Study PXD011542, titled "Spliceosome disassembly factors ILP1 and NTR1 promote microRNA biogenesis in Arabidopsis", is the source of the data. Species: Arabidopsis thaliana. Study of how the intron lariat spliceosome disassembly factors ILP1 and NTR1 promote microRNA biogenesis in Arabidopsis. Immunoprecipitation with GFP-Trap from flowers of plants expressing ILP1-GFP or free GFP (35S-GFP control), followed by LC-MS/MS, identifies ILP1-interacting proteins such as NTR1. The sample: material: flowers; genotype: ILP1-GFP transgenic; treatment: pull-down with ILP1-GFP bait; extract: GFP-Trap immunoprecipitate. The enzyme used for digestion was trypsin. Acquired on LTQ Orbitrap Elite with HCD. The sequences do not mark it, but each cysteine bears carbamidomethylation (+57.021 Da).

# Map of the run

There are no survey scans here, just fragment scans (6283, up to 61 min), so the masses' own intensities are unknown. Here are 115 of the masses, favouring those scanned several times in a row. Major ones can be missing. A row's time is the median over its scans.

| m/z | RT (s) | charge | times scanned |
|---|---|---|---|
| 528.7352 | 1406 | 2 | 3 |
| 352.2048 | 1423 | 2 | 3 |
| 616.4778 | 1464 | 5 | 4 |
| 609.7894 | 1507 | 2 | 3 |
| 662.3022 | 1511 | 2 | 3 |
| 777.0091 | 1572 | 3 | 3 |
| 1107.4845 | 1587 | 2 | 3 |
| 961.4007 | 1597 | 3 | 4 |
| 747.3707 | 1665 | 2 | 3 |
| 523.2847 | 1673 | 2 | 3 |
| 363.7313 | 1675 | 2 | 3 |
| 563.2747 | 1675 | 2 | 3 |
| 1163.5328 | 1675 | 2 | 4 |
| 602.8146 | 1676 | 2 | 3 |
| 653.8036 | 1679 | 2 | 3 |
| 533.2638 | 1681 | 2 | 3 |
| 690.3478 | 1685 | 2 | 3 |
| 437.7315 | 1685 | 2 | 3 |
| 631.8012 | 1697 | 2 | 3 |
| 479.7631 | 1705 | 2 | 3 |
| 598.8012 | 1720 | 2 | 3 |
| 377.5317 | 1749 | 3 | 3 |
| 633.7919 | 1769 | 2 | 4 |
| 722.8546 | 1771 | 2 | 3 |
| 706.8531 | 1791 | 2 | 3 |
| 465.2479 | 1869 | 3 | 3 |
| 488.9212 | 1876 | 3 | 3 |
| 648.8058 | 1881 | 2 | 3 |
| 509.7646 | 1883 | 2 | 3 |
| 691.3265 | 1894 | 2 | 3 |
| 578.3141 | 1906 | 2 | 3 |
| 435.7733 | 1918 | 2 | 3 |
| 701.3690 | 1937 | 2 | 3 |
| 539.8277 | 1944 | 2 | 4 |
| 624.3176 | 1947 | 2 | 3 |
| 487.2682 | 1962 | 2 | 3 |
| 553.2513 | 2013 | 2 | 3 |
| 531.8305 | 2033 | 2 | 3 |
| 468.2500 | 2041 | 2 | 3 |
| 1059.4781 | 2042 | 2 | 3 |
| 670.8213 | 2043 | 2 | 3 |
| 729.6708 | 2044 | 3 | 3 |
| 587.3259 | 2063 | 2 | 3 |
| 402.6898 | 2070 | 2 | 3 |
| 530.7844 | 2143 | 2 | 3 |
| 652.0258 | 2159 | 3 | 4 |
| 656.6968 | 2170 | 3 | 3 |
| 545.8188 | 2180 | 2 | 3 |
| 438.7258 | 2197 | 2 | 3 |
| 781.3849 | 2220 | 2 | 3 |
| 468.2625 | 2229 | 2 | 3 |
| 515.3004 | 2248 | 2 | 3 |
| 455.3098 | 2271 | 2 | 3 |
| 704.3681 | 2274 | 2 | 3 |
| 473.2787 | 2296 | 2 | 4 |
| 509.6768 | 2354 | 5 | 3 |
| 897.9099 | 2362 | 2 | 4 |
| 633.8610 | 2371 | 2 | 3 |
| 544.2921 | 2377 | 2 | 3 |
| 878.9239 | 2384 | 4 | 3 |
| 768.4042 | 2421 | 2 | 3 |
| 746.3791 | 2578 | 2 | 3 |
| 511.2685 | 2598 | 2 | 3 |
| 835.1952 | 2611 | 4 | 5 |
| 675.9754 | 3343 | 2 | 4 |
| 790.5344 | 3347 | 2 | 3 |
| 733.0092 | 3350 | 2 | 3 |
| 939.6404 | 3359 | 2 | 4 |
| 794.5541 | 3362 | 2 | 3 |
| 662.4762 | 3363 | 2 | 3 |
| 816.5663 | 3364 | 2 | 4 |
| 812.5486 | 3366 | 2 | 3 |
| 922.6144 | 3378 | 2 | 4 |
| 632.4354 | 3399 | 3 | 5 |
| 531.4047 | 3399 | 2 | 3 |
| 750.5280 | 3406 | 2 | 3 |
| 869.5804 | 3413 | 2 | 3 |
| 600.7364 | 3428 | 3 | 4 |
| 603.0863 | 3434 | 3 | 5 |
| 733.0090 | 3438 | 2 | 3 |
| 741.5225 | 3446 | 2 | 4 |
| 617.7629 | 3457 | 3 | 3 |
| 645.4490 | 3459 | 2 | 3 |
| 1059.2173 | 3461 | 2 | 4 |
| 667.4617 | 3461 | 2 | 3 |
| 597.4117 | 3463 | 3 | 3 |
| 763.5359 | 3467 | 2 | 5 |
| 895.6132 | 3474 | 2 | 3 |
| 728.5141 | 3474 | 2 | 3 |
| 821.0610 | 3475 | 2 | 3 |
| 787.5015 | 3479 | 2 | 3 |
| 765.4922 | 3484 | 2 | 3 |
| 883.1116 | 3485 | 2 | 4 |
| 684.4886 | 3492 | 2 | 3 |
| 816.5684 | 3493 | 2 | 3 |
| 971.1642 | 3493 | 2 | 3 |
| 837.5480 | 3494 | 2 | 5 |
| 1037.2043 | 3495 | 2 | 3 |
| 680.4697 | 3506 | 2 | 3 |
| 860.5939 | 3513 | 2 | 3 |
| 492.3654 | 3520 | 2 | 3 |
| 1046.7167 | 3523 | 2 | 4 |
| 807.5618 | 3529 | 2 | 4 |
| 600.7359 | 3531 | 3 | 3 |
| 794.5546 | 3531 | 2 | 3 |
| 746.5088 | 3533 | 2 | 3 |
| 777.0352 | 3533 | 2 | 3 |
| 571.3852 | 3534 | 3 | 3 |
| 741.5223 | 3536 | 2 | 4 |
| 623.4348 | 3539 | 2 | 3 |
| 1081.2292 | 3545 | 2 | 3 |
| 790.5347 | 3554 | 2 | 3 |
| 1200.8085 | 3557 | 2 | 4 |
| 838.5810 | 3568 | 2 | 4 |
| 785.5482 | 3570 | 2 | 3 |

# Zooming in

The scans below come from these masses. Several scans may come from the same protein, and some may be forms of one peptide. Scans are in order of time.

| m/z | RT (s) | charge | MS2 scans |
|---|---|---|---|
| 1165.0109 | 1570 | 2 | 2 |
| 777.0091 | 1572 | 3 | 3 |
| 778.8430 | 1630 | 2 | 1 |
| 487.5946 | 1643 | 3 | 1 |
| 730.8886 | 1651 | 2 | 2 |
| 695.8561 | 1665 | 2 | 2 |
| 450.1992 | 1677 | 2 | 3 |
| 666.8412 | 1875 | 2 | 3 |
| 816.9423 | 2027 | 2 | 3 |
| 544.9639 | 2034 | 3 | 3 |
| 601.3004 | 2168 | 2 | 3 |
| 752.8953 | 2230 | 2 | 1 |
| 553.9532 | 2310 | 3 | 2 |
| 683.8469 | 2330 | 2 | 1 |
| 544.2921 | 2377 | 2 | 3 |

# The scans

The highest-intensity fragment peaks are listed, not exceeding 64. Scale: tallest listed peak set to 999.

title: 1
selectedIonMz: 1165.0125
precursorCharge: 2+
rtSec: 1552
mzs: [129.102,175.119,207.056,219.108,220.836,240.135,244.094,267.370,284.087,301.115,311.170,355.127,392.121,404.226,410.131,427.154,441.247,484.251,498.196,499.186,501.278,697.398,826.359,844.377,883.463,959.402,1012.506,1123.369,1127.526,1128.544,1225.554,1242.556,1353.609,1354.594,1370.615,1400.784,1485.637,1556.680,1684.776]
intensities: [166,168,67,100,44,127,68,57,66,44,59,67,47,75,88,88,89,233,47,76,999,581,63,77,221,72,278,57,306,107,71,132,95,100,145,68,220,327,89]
Ions assigned:
- y1 +R, 175.119
- y4 +GTA, 404.226
- y5 +P, 501.278
- y7 +PV, 697.398
- y9 +GE, 883.463
- y10 +E, 1012.506
- y11 +D, 1127.526
- y12 +D, 1242.556
- y13 +Q, 1370.615
- y14 +D, 1485.637
- y15 +A, 1556.680
- y16 +K, 1684.776
- b9, 844.377
- b10 +D, 959.402
- y5-NH3, 484.251
- b5-H2O, 427.154
- b6-H2O, 498.196
- b9-H2O, 826.359
- int(QD), 244.094
- int(GQD), 301.115
Assignment: GSGQDAEKADQDDEGEPVPGTAR
Match confidence: 99%

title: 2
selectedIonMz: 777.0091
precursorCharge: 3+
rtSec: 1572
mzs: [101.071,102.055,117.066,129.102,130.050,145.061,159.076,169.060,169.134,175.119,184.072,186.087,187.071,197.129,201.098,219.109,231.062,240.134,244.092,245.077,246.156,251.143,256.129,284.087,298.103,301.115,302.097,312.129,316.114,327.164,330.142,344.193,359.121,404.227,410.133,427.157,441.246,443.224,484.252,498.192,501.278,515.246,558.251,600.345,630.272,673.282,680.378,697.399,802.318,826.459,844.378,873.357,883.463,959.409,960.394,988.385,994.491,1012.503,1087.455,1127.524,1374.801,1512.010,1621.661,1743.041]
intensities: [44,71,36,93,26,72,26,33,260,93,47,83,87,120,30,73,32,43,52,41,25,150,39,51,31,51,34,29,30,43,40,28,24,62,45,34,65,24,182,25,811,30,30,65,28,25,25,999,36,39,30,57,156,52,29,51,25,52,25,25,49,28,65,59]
Same neutral mass as scan 1, in a different charge state and at about the same time. Recurring here: that scan's b10, y1, y4, y5, y7, y9, y10 and y11.
Ions assigned:
- y1 +R, 175.119
- y2 +A, 246.156
- y4 +GT, 404.227
- y5 +P, 501.278
- y5(2+), 251.143
- y6 +V, 600.345
- y7 +P, 697.399
- y9 +GE, 883.463
- y10 +E, 1012.503
- y11 +D, 1127.524
- b2 +GS, 145.061
- b4 +GQ, 330.142
- b9, 844.378
- b10 +D, 959.409
- b11 +Q, 1087.455
- y5-NH3, 484.252
- y7-NH3, 680.378
- y10-H2O, 994.491
- b3-H2O, 184.072
- b4-H2O, 312.129
- b5-H2O, 427.157
- b6-H2O, 498.192
- a2, 117.066
- int(GT), 159.076
- int(PV-CO), 169.134
- int(GQ), 186.087
- int(DA), 187.071
- int(PV), 197.129
- int(DD), 231.062
- int(QD), 244.092
- int(DE), 245.077
- int(PGT), 256.129
- int(DEG-H2O), 284.087
- int(DAE-H2O), 298.103
- int(GQD), 301.115
- int(DEG), 302.097
- int(DAE), 316.114
- int(PGTA), 327.164
- int(DQD), 359.121
- int(KADQ), 443.224
- imm. Q, 101.071
- imm. E, 102.055
Assignment: GSGQDAEKADQDDEGEPVPGTAR
Match confidence: 99%

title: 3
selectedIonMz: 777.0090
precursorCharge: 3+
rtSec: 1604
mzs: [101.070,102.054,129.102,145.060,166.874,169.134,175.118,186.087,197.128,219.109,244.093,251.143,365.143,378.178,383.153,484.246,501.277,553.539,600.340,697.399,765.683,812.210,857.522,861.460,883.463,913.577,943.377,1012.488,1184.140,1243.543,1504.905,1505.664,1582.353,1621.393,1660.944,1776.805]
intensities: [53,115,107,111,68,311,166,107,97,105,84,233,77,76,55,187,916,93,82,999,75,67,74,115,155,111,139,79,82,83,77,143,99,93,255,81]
Same precursor as scan 2. The peaks in common include scan 2's b2, y1, y5, y5(2+), y6, y7, y9 and y10.
Ions assigned:
- y1 +R, 175.118
- y5, 501.277
- y5(2+), 251.143
- y6 +V, 600.340
- y7 +P, 697.399
- y9 +GE, 883.463
- y10 +E, 1012.488
- b2 +GS, 145.060
- y5-NH3, 484.246
- int(PV-CO), 169.134
- int(GQ), 186.087
- int(PV), 197.128
- int(QD), 244.093
- imm. Q, 101.070
- imm. E, 102.054
Assignment: GSGQDAEKADQDDEGEPVPGTAR
Match confidence: 90%

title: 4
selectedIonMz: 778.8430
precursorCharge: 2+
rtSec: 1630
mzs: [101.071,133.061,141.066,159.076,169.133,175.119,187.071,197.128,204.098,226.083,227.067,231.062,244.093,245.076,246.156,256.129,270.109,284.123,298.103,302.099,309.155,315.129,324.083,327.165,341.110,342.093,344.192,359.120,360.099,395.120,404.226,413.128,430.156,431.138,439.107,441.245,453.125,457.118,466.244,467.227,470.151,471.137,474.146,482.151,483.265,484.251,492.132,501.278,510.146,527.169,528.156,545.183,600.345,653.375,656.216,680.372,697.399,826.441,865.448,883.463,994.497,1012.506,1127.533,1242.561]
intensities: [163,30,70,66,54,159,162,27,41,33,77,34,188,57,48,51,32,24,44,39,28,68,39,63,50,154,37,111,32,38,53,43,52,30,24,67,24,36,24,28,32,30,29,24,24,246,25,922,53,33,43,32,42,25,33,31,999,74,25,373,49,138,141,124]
Relative to scan 3, the neutral mass is about 772.33 Da lighter. The peaks in common include that scan's y1, y5, y6, y7, y9 and y10.
Ions assigned:
- y1 +R, 175.119
- y2 +A, 246.156
- y4 +GT, 404.226
- y5 +P, 501.278
- y6 +V, 600.345
- y7 +P, 697.399
- y8 +E, 826.441
- y9 +G, 883.463
- y10 +E, 1012.506
- y11 +D, 1127.533
- y12 +D, 1242.561
- b2 +AD, 187.071
- b3 +Q, 315.129
- b4 +D, 430.156
- b5 +D, 545.183
- y5-H2O, 483.265
- y5-NH3, 484.251
- y7-NH3, 680.372
- y9-H2O, 865.448
- y10-H2O, 994.497
- b3-NH3, 298.103
- b4-NH3, 413.128
- b5-H2O, 527.169
- b5-NH3, 528.156
- b6-H2O, 656.216
- a2, 159.076
- int(PV-CO), 169.133
- int(PV), 197.128
- int(DE-H2O), 227.067
- int(DD), 231.062
- int(DQ), 244.093
- int(DE), 245.076
- int(PGT), 256.129
- int(GEP), 284.123
- int(DEG), 302.099
- int(PGTA), 327.165
- int(DQD), 359.120
- int(DEGE), 431.138
- int(DQDD), 474.146
- imm. Q, 101.071
Assignment: ADQDDEGEPVPGTAR
Match confidence: 99%

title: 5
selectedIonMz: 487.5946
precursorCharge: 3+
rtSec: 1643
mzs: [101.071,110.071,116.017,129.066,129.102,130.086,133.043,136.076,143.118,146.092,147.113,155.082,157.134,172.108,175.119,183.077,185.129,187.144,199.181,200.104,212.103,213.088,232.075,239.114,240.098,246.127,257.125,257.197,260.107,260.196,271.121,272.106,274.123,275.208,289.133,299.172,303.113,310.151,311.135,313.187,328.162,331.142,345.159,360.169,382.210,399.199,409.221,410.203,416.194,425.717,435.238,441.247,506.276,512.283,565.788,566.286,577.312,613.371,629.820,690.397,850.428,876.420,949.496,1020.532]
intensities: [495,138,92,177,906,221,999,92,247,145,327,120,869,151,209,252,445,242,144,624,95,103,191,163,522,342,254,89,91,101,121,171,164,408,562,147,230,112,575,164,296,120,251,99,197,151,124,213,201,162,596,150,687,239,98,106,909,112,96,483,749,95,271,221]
Ions assigned:
- y1 +K, 147.113
- y2 +K, 275.208
- y3 +C, 435.238
- y4 +A, 506.276
- y5 +A, 577.312
- y6 +L, 690.397
- y7 +C, 850.428
- y7(2+), 425.717
- y8 +V, 949.496
- y9 +A, 1020.532
- b2 +LA, 185.129
- b3 +Q, 313.187
- b4 +Q, 441.247
- b5 +A, 512.283
- y1-H2O, 129.102
- y1-NH3, 130.086
- y2-H2O, 257.197
- y10-NH3(2+), 566.286
- a2, 157.134
- int(QAV), 299.172
- int(AAC), 303.113
- int(AQQ), 328.162
- int(AVC), 331.142
- int(CLA), 345.159
- int(ACK), 360.169
- int(AQQA), 399.199
- int(CLAA), 416.194
- imm. Q, 101.071
- imm. C(cam), 133.043
Assignment: LAQQAVCLAACKK
Match confidence: 99%

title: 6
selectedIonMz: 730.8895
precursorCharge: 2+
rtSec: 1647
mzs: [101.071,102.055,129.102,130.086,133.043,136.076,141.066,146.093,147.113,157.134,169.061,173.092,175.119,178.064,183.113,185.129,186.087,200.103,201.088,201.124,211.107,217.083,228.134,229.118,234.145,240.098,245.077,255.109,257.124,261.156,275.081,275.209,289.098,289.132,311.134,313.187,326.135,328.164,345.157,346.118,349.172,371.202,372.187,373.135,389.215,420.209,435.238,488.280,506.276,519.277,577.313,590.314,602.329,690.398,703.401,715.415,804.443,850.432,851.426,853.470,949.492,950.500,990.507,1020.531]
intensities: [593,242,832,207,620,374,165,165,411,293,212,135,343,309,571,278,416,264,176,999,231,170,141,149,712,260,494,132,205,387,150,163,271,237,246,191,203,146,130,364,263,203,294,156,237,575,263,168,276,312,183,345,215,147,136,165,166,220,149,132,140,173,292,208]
Same neutral mass as scan 5, in a different charge state and at about the same time. Recurring here: that scan's y2, y3, y4, y5, y6, y7, y8 and y9.
Ions assigned:
- y1 +K, 147.113
- y2 +K, 275.209
- y3 +C, 435.238
- y4 +A, 506.276
- y5 +A, 577.313
- y6 +L, 690.398
- y7 +C, 850.432
- y8 +V, 949.492
- y9 +A, 1020.531
- b2 +LA, 185.129
- b3 +Q, 313.187
- y1-H2O, 129.102
- y1-NH3, 130.086
- a2, 157.134
- imm. Q, 101.071
- imm. C(cam), 133.043
Assignment: LAQQAVCLAACKK
Match confidence: 99%

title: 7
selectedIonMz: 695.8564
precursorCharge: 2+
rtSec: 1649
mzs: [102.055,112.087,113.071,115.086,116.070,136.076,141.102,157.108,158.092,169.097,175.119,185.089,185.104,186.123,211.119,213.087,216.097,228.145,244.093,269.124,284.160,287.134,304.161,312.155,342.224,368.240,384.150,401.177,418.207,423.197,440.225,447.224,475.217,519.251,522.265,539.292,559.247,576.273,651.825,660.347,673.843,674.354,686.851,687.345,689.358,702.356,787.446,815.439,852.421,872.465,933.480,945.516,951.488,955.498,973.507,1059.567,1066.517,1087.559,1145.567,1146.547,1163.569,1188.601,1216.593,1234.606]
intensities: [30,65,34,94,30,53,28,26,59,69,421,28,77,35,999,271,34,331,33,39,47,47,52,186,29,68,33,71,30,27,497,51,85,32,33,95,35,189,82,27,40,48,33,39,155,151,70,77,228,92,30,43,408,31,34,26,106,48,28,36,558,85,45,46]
Ions assigned:
- y1 +R, 175.119
- y2 +E, 304.161
- y3 +N, 418.207
- y4 +T, 519.251
- y5 +G, 576.273
- y6 +L, 689.358
- y7 +Y, 852.421
- y8 +V, 951.488
- y9 +D, 1066.517
- y10 +P, 1163.569
- b2 +AR, 228.145
- b4 +PD, 440.225
- b5 +V, 539.292
- b6 +Y, 702.356
- b7 +L, 815.439
- b8 +G, 872.465
- b9 +T, 973.507
- b10 +N, 1087.559
- b11 +E, 1216.593
- y1-H2O, 157.108
- y1-NH3, 158.092
- y2-NH3, 287.134
- y3-NH3, 401.177
- y5-NH3, 559.247
- y8-H2O, 933.480
- y10-H2O, 1145.567
- y10-NH3, 1146.547
- y11-NH3(2+), 651.825
- b2-NH3, 211.119
- b4-NH3, 423.197
- b5-NH3, 522.265
- b9-H2O, 955.498
- a7, 787.446
- a9, 945.516
- a11, 1188.601
- prec-H2O(2+), 686.851
- prec-NH3(2+), 687.345
- int(PD), 213.087
- int(TN), 216.097
- int(NE), 244.093
- int(PDV), 312.155
- int(PDVY), 475.217
- imm. E, 102.055
- imm. R-NH3, 112.087
- imm. Y, 136.076
Assignment: ARPDVYLGTNER
Match confidence: 99%

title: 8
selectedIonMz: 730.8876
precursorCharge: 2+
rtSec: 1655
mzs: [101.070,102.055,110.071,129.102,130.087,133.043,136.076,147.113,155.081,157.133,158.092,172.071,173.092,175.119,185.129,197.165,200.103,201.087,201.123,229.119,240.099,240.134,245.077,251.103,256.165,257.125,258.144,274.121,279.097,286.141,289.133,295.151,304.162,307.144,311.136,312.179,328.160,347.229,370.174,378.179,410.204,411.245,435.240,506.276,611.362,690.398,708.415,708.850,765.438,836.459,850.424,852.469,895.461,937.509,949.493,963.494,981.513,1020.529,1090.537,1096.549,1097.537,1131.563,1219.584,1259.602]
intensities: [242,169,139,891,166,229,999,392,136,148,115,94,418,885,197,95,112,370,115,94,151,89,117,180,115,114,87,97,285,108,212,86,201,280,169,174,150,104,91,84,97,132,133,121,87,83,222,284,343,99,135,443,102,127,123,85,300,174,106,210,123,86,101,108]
Same neutral mass as scan 5, at another charge and at about the same time. Recurring here: scan 5's b2, y1, y3, y4, y6, y7, y8 and y9.
Ions assigned:
- y1 +K, 147.113
- y3 +CK, 435.240
- y4 +A, 506.276
- y6 +LA, 690.398
- y7 +C, 850.424
- y8 +V, 949.493
- y9 +A, 1020.529
- b2 +LA, 185.129
- y1-H2O, 129.102
- y1-NH3, 130.087
- y10-NH3, 1131.563
- a2, 157.133
- imm. Q, 101.070
- imm. C(cam), 133.043
Assignment: LAQQAVCLAACKK
Match confidence: 95%

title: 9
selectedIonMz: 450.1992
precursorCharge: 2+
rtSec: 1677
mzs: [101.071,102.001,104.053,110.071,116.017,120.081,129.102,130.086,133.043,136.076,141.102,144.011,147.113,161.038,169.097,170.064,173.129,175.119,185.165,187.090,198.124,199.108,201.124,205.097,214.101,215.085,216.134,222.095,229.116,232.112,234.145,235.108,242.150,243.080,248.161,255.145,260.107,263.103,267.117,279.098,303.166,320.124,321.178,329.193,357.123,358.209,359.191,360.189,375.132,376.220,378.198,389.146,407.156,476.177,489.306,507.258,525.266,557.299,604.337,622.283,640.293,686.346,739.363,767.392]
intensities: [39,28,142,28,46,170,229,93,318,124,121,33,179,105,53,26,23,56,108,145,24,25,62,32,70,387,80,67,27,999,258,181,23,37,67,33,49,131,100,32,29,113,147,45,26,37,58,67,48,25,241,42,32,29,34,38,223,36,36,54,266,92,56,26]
Ions assigned:
- y1 +K, 147.113
- y2 +S, 234.145
- y3 +S, 321.178
- y4 +G, 378.198
- y5 +F, 525.266
- y6 +D, 640.293
- y7 +V, 739.363
- b2 +CV, 260.107
- b3 +D, 375.132
- y1-H2O, 129.102
- y1-NH3, 130.086
- y2-H2O, 216.134
- y3-H2O, 303.166
- y4-H2O, 360.189
- y5-H2O, 507.258
- y6-H2O, 622.283
- b3-H2O, 357.123
- a1, 133.043
- a2, 232.112
- int(FG), 205.097
- int(DF-CO), 235.108
- int(DF), 263.103
- int(DFG), 320.124
- int(DFGS), 407.156
- imm. F, 120.081
Assignment: CVDFGSSK
Match confidence: 99%

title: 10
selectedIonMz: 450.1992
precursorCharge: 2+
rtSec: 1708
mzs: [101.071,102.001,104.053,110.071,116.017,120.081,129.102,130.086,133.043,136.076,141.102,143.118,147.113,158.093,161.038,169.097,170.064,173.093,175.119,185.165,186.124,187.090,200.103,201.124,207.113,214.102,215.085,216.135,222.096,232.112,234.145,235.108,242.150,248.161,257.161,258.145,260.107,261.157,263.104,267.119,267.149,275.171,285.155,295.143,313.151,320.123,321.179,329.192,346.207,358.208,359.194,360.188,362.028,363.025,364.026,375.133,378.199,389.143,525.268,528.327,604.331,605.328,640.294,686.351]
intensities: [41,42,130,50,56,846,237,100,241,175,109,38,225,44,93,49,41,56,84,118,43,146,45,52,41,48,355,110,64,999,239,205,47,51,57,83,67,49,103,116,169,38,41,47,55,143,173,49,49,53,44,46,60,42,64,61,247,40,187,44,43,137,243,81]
Same precursor as scan 9. The peaks in common include scan 9's b2, b3, y1, y2, y3, y4, y5 and y6.
Ions assigned:
- y1 +K, 147.113
- y2 +S, 234.145
- y3 +S, 321.179
- y4 +G, 378.199
- y5 +F, 525.268
- y6 +D, 640.294
- b2 +CV, 260.107
- b3 +D, 375.133
- y1-H2O, 129.102
- y1-NH3, 130.086
- y2-H2O, 216.135
- y4-H2O, 360.188
- a1, 133.043
- a2, 232.112
- int(DF-CO), 235.108
- int(DF), 263.104
- int(DFG), 320.123
- imm. F, 120.081
Assignment: CVDFGSSK
Match confidence: 99%

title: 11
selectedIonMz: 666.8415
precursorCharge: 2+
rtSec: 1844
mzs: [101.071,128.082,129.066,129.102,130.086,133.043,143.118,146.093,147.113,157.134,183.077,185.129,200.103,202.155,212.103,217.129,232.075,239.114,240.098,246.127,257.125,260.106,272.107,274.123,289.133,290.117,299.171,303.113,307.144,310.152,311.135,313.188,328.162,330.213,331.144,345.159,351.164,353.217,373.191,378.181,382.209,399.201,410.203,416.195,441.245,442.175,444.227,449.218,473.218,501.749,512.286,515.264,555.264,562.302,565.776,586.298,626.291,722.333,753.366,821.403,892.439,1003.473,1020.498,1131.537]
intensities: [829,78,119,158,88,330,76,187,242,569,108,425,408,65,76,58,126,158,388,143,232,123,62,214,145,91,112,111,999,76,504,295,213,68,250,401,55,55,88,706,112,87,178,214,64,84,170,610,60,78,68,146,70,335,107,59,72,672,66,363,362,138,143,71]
Relative to scan 8, this peptide measures about 128.09 Da lighter. Recurring here: scan 8's b2 and y1. Moved by the same mass: scan 8's y3 to 307.144 (y2 here), y4 to 378.181 (y3 here), y6 to 562.302 (y5 here), y7 to 722.333 (y6 here), y8 to 821.403 (y7 here).
Ions assigned:
- y1 +K, 147.113
- y2 +C, 307.144
- y3 +A, 378.181
- y4 +A, 449.218
- y5 +L, 562.302
- y6 +C, 722.333
- y7 +V, 821.403
- y8 +A, 892.439
- y9 +Q, 1020.498
- b2 +LA, 185.129
- b3 +Q, 313.188
- b4 +Q, 441.245
- b5 +A, 512.286
- y1-H2O, 129.102
- y1-NH3, 130.086
- y2-H2O, 289.133
- y2-NH3, 290.117
- y9-NH3, 1003.473
- y10-NH3, 1131.537
- b7-H2O, 753.366
- a2, 157.134
- int(AQ), 200.103
- int(AC), 232.075
- int(CL-CO), 246.127
- int(QQ), 257.125
- int(VC), 260.106
- int(CL), 274.123
- int(QAV), 299.171
- int(AAC), 303.113
- int(AQQ), 328.162
- int(AVC), 331.144
- int(CLA), 345.159
- int(VCL), 373.191
- int(AQQA), 399.201
- int(CLAA), 416.195
- int(AVCL), 444.227
- imm. Q, 101.071
- imm. C(cam), 133.043
Assignment: LAQQAVCLAACK
Match confidence: 99%

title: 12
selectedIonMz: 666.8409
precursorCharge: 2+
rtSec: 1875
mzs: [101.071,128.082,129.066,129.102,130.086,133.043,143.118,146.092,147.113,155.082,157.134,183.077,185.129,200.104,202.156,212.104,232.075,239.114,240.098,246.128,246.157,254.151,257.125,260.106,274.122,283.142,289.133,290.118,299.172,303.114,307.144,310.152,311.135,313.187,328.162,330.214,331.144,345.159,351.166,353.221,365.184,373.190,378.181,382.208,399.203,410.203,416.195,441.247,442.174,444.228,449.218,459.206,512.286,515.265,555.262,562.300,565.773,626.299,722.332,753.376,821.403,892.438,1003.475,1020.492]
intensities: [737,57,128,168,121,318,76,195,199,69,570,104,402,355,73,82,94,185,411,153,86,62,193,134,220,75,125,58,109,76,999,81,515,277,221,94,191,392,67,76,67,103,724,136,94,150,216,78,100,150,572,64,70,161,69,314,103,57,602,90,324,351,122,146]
Same precursor as scan 11. Recurring here: that scan's y2, y3, y4, y5, y6, y7, y8 and y9.
Ions assigned:
- y1 +K, 147.113
- y2 +C, 307.144
- y3 +A, 378.181
- y4 +A, 449.218
- y5 +L, 562.300
- y6 +C, 722.332
- y7 +V, 821.403
- y8 +A, 892.438
- y9 +Q, 1020.492
- b2 +LA, 185.129
- b3 +Q, 313.187
- b4 +Q, 441.247
- b5 +A, 512.286
- y1-H2O, 129.102
- y1-NH3, 130.086
- y2-H2O, 289.133
- y2-NH3, 290.118
- y9-NH3, 1003.475
- b7-H2O, 753.376
- a2, 157.134
- int(AQ), 200.104
- int(AC), 232.075
- int(CL-CO), 246.128
- int(QQ), 257.125
- int(VC), 260.106
- int(CL), 274.122
- int(QAV), 299.172
- int(AAC), 303.114
- int(AQQ), 328.162
- int(AVC), 331.144
- int(CLA), 345.159
- int(VCL), 373.190
- int(CLAA), 416.195
- int(AVCL), 444.228
- int(QAVC), 459.206
- imm. Q, 101.071
- imm. C(cam), 133.043
Assignment: LAQQAVCLAACK
Match confidence: 99%

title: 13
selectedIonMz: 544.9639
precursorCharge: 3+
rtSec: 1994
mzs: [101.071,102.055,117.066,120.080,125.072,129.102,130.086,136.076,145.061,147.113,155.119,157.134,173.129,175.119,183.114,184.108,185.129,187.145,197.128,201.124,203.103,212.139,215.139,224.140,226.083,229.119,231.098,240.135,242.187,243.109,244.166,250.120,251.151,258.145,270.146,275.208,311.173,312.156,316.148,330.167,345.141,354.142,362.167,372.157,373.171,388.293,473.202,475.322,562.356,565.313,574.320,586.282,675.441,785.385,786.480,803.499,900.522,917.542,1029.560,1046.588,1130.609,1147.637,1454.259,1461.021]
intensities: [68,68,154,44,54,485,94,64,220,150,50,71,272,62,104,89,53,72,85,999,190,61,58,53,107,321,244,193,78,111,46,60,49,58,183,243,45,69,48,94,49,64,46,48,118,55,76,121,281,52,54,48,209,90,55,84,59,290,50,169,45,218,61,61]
Ions assigned:
- y1 +K, 147.113
- y2 +K, 275.208
- y3 +L, 388.293
- y4 +S, 475.322
- y5 +S, 562.356
- y6 +L, 675.441
- y7 +Q, 803.499
- y8 +N, 917.542
- y9 +E, 1046.588
- y10 +T, 1147.637
- y10(2+), 574.320
- b2 +GS, 145.061
- b3 +L, 258.145
- b4 +D, 373.171
- y1-H2O, 129.102
- y1-NH3, 130.086
- y7-NH3, 786.480
- y8-NH3, 900.522
- y9-NH3, 1029.560
- y10-NH3, 1130.609
- y10-H2O(2+), 565.313
- b3-H2O, 240.135
- a2, 117.066
- int(DIT-H2O), 312.156
- int(DIT), 330.167
- int(TEN), 345.141
- int(TENQ), 473.202
- imm. Q, 101.071
- imm. E, 102.055
Assignment: GSLDITENQLSSLKK
Match confidence: 99%

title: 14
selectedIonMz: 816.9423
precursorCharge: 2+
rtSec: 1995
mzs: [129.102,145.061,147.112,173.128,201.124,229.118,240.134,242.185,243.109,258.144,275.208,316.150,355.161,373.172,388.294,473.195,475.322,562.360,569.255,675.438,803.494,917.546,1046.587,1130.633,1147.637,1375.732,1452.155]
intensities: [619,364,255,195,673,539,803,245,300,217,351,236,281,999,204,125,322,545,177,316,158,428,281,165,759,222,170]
Same neutral mass as scan 13, in a different charge state and at about the same time. Shared peaks include that scan's y3, y4, y5, y6, y7, y8, y9 and y10.
Ions assigned:
- y1 +K, 147.112
- y2 +K, 275.208
- y3 +L, 388.294
- y4 +S, 475.322
- y5 +S, 562.360
- y6 +L, 675.438
- y7 +Q, 803.494
- y8 +N, 917.546
- y9 +E, 1046.587
- y10 +T, 1147.637
- y12 +DI, 1375.732
- b2 +GS, 145.061
- b3 +L, 258.144
- b4 +D, 373.172
- y1-H2O, 129.102
- b3-H2O, 240.134
- b4-H2O, 355.161
- int(SL-CO), 173.128
- int(SL), 201.124
- int(LD), 229.118
- int(LK), 242.185
- int(NQ), 243.109
- int(SLD), 316.150
- int(TENQ), 473.195
Assignment: GSLDITENQLSSLKK
Match confidence: 99%

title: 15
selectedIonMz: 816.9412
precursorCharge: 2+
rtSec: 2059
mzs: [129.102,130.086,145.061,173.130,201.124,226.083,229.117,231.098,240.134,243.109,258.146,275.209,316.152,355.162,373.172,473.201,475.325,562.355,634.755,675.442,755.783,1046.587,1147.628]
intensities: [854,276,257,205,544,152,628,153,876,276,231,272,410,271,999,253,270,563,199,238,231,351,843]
The same neutral mass as scan 13, at another charge. Shared peaks include scan 13's b3, b4, y2, y4, y5, y6, y9 and y10.
Ions assigned:
- y2 +KK, 275.209
- y4 +SL, 475.325
- y5 +S, 562.355
- y6 +L, 675.442
- y9 +ENQ, 1046.587
- y10 +T, 1147.628
- b2 +GS, 145.061
- b3 +L, 258.146
- b4 +D, 373.172
- y1-H2O, 129.102
- y1-NH3, 130.086
- b3-H2O, 240.134
- b4-H2O, 355.162
- int(SL-CO), 173.130
- int(SL), 201.124
- int(LD), 229.117
- int(TE), 231.098
- int(NQ), 243.109
- int(SLD), 316.152
- int(TENQ), 473.201
Assignment: GSLDITENQLSSLKK
Match confidence: 99%

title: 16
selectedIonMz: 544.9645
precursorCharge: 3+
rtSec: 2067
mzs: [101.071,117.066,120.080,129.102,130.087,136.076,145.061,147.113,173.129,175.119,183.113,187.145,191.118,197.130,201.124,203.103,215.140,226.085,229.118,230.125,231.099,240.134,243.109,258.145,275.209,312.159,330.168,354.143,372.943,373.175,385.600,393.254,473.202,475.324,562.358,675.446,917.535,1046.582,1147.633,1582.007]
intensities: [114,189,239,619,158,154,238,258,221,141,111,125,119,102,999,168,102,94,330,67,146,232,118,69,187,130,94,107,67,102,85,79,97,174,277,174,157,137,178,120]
Same neutral mass as scan 14, at another charge. Shared peaks include that scan's y1, y2, y4, y5, y6, y8, y9 and y10.
Ions assigned:
- y1 +K, 147.113
- y2 +K, 275.209
- y4 +SL, 475.324
- y5 +S, 562.358
- y6 +L, 675.446
- y8 +NQ, 917.535
- y9 +E, 1046.582
- y10 +T, 1147.633
- b2 +GS, 145.061
- b3 +L, 258.145
- b4 +D, 373.175
- y1-H2O, 129.102
- y1-NH3, 130.087
- y7-H2O(2+), 393.254
- b3-H2O, 240.134
- a2, 117.066
- int(DIT-H2O), 312.159
- int(DIT), 330.168
- int(TENQ), 473.202
- imm. Q, 101.071
Assignment: GSLDITENQLSSLKK
Match confidence: 99%

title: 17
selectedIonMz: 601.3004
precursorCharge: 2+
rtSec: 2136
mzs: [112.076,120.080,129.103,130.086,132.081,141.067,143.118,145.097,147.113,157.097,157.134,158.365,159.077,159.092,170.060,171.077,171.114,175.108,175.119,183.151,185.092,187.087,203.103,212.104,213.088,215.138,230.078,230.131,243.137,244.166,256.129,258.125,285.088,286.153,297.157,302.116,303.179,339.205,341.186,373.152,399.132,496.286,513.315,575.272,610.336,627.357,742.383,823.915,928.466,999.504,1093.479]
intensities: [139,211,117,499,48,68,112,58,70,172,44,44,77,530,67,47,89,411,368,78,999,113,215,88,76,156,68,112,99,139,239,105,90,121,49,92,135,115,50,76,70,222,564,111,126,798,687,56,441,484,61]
Ions assigned:
- y1 +R, 175.119
- y2 +Q, 303.179
- y4 +PL, 513.315
- y5 +N, 627.357
- y6 +D, 742.383
- y7 +W, 928.466
- y8 +A, 999.504
- b2 +TT, 203.103
- y2-NH3, 286.153
- y4-NH3, 496.286
- y5-NH3, 610.336
- b2-H2O, 185.092
- b3-H2O, 256.129
- a2, 175.108
- int(NP), 212.104
- int(DN), 230.078
- int(AW-CO), 230.131
- int(AW), 258.125
- int(WD), 302.116
- int(PLQ), 339.205
- int(AWD), 373.152
- imm. W, 159.092
Assignment: TTAWDNPLQR
Match confidence: 99%

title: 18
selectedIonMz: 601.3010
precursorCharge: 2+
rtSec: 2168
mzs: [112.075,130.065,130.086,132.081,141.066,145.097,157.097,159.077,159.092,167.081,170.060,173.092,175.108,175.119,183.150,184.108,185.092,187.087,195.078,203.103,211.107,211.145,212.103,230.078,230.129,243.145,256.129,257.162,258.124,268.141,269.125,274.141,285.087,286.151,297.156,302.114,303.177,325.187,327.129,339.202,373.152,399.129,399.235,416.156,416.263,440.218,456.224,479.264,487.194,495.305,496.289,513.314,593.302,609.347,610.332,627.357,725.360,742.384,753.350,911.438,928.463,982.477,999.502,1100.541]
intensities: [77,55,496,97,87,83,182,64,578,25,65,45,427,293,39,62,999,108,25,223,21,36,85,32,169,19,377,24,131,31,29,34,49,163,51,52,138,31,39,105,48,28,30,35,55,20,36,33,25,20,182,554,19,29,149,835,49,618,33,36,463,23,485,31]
Same precursor as scan 17. The peaks in common include that scan's b2, y1, y2, y4, y5, y6, y7 and y8.
Ions assigned:
- y1 +R, 175.119
- y2 +Q, 303.177
- y3 +L, 416.263
- y4 +P, 513.314
- y5 +N, 627.357
- y6 +D, 742.384
- y7 +W, 928.463
- y8 +A, 999.502
- y9 +T, 1100.541
- b2 +TT, 203.103
- b3 +A, 274.141
- y2-NH3, 286.151
- y3-NH3, 399.235
- y4-H2O, 495.305
- y4-NH3, 496.289
- y5-NH3, 610.332
- y6-NH3, 725.360
- y7-NH3, 911.438
- y7-NH3(2+), 456.224
- y8-NH3, 982.477
- b2-H2O, 185.092
- b3-H2O, 256.129
- a2, 175.108
- int(TA-CO), 145.097
- int(TA), 173.092
- int(PL-CO), 183.150
- int(NP-CO), 184.108
- int(PL), 211.145
- int(NP), 212.103
- int(DN), 230.078
- int(AW-CO), 230.129
- int(AW), 258.124
- int(WD), 302.114
- int(NPL), 325.187
- int(DNP), 327.129
- int(PLQ), 339.202
- int(AWD), 373.152
- int(WDN), 416.156
- int(AWDN), 487.194
- imm. W, 159.092
Assignment: TTAWDNPLQR
Match confidence: 99%

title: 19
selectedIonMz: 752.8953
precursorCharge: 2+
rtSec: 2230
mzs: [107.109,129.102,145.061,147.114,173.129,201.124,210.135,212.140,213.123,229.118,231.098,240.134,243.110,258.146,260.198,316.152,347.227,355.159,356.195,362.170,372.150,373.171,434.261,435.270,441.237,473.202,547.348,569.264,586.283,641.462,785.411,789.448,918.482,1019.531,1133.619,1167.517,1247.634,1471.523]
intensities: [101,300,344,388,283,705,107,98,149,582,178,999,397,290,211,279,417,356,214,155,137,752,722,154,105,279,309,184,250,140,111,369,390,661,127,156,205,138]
Relative to scan 15, this peptide measures about 128.09 Da lighter. The peaks in common include scan 15's b2, b3 and b4. Shifted by that mass: scan 15's y2 to 147.114 (y1 here), y4 to 347.227 (y3 here), y5 to 434.261 (y4 here), y6 to 547.348 (y5 here), y9 to 918.482 (y8 here).
Ions assigned:
- y1 +K, 147.114
- y2 +L, 260.198
- y3 +S, 347.227
- y4 +S, 434.261
- y5 +L, 547.348
- y7 +NQ, 789.448
- y8 +E, 918.482
- y9 +T, 1019.531
- y11 +DI, 1247.634
- b2 +GS, 145.061
- b3 +L, 258.146
- b4 +D, 373.171
- y1-H2O, 129.102
- b3-H2O, 240.134
- b4-H2O, 355.159
- int(SL-CO), 173.129
- int(SL), 201.124
- int(LD), 229.118
- int(TE), 231.098
- int(NQ), 243.110
- int(SLD), 316.152
- int(NQL), 356.195
- int(ENQ), 372.150
- int(TENQ), 473.202
Assignment: GSLDITENQLSSLK
Match confidence: 99%

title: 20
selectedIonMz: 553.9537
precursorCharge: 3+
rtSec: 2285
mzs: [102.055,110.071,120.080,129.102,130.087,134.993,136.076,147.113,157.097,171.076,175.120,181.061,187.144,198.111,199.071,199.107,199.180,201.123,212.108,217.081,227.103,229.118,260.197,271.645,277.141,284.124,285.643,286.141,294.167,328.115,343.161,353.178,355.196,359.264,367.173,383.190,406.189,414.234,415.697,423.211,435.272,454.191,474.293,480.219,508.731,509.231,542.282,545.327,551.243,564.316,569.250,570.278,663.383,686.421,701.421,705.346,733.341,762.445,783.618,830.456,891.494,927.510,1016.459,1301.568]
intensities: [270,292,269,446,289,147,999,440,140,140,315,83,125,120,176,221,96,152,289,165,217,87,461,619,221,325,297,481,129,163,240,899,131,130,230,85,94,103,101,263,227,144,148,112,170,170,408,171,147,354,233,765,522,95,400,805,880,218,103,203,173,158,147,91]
Ions assigned:
- y1 +K, 147.113
- y2 +L, 260.197
- y3 +V, 359.264
- y4 +D, 474.293
- y5 +A, 545.327
- y7 +GV, 701.421
- y8 +E, 830.456
- y9 +P, 927.510
- b2 +HR, 294.167
- b3 +E, 423.211
- b3(2+), 212.108
- b4 +F, 570.278
- b4(2+), 285.643
- b5 +Y, 733.341
- b5(2+), 367.173
- b6(2+) +P, 415.697
- b7(2+) +E, 480.219
- b8 +G, 1016.459
- b8(2+), 508.731
- y1-H2O, 129.102
- y1-NH3, 130.087
- b2-NH3, 277.141
- b3-NH3, 406.189
- a4, 542.282
- a5, 705.346
- int(GV), 157.097
- int(PE-CO), 199.107
- int(PE), 227.103
- int(PEG), 284.124
- int(EGV), 286.141
- int(GVAD), 343.161
- int(PEGV), 383.190
- imm. E, 102.055
- imm. H, 110.071
- imm. F, 120.080
- imm. Y, 136.076
- b8(2+) 13C, 509.231
Assignment: HREFYPEGVADVLK
Match confidence: 99%

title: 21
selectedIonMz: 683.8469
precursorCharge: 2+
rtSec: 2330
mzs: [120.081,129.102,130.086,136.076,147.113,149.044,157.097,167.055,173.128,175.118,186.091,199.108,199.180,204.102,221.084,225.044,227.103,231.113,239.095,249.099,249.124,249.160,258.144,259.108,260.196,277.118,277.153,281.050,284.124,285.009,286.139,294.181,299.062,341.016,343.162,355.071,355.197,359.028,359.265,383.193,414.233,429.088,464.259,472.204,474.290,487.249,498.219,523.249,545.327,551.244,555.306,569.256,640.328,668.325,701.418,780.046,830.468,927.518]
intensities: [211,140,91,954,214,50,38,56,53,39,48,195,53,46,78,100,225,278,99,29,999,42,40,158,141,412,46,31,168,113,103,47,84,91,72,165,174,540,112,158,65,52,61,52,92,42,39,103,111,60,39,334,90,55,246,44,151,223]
Relative to scan 20, this peptide measures about 293.16 Da lighter. Shared peaks include scan 20's y1, y2, y3, y4, y5, y7, y8 and y9. Shifted by that mass: that scan's b4 to 277.118 (b2 here).
Ions assigned:
- y1 +K, 147.113
- y2 +L, 260.196
- y3 +V, 359.265
- y4 +D, 474.290
- y5 +A, 545.327
- y7 +GV, 701.418
- y8 +E, 830.468
- y9 +P, 927.518
- y9(2+), 464.259
- b2 +EF, 277.118
- y1-H2O, 129.102
- y1-NH3, 130.086
- b2-H2O, 259.108
- a2, 249.124
- int(GV), 157.097
- int(PE-CO), 199.108
- int(PE), 227.103
- int(PEG), 284.124
- int(EGV), 286.139
- int(GVAD), 343.162
- int(PEGV), 383.193
- int(PEGVAD), 569.256
- imm. F, 120.081
- imm. Y, 136.076
Assignment: EFYPEGVADVLK
Match confidence: 99%

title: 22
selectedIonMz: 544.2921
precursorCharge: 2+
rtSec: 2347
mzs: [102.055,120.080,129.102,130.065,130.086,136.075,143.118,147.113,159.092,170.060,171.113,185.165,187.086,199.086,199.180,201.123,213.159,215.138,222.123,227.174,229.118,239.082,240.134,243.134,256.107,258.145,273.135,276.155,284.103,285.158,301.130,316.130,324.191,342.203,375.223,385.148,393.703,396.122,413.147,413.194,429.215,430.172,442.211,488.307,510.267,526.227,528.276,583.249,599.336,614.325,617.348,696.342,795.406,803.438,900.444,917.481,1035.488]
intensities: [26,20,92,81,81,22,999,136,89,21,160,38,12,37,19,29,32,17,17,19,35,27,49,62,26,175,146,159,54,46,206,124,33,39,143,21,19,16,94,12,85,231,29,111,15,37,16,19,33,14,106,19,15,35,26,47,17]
Ions assigned:
- y1 +K, 147.113
- y2 +E, 276.155
- y3 +V, 375.223
- y4 +L, 488.307
- y5 +E, 617.348
- y6 +W, 803.438
- y7 +N, 917.481
- b2 +GI, 171.113
- b3 +N, 285.158
- y1-H2O, 129.102
- y1-NH3, 130.086
- y2-H2O, 258.145
- y5-H2O, 599.336
- y6-NH3(2+), 393.703
- y7-NH3, 900.444
- b5-NH3, 583.249
- b6-NH3, 696.342
- b7-NH3, 795.406
- a2, 143.118
- int(LV-CO), 185.165
- int(VE-CO), 201.123
- int(LV), 213.159
- int(EL-CO), 215.138
- int(VE), 229.118
- int(EL), 243.134
- int(NW-CO), 273.135
- int(NW), 301.130
- int(WE), 316.130
- int(ELV-H2O), 324.191
- int(ELV), 342.203
- int(WEL), 429.215
- int(NWE), 430.172
- imm. E, 102.055
- imm. W, 159.092
Assignment: GINWELVEK
Match confidence: 99%

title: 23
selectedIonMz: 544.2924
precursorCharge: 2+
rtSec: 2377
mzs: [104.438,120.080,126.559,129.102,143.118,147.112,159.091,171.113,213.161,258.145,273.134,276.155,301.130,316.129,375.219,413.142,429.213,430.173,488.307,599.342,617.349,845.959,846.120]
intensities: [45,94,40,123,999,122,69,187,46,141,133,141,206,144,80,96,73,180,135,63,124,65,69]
The same precursor as scan 22. The peaks in common include scan 22's b2, y1, y2, y3, y4 and y5.
Ions assigned:
- y1 +K, 147.112
- y2 +E, 276.155
- y3 +V, 375.219
- y4 +L, 488.307
- y5 +E, 617.349
- b2 +GI, 171.113
- y1-H2O, 129.102
- y2-H2O, 258.145
- y5-H2O, 599.342
- a2, 143.118
- int(LV), 213.161
- int(NW-CO), 273.134
- int(NW), 301.130
- int(WE), 316.129
- int(WEL), 429.213
- int(NWE), 430.173
- imm. W, 159.091
Assignment: GINWELVEK
Match confidence: 99%

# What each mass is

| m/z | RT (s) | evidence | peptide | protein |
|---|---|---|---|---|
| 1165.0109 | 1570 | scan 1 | GSGQDAEKADQDDEGEPVPGTAR | DCL1 |
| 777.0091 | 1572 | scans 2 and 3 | GSGQDAEKADQDDEGEPVPGTAR | DCL1 |
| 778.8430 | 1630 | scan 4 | ADQDDEGEPVPGTAR | DCL1 |
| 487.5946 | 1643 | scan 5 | LAQQAVCLAACKK | DCL1 |
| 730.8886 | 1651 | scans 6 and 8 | LAQQAVCLAACKK | DCL1 |
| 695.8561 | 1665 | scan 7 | ARPDVYLGTNER | DCL1 |
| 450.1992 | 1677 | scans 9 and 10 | CVDFGSSK | DCL1 |
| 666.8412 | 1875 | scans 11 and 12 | LAQQAVCLAACK | DCL1 |
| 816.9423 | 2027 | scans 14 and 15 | GSLDITENQLSSLKK | DCL1 |
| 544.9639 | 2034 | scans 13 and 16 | GSLDITENQLSSLKK | DCL1 |
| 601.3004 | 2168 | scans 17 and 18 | TTAWDNPLQR | DCL1 |
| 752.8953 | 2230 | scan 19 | GSLDITENQLSSLK | DCL1 |
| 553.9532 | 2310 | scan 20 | HREFYPEGVADVLK | DCL1 |
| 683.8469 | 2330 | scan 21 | EFYPEGVADVLK | DCL1 |
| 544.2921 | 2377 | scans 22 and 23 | GINWELVEK | DCL1 |

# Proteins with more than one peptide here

- Scans 1, 2, 3, 4, 5, 6, 7, 8, 9, 10, 11, 12, 13, 14, 15, 16, 17, 18, 19, 20, 21, 22 and 23: 12 peptides of Endoribonuclease Dicer homolog 1 (DCL1, Q9SP32). These scans cover residues 902-914, 930-966, 992-999, 1044-1058, 1101-1109 and 1113-1134 of its 1909 residues.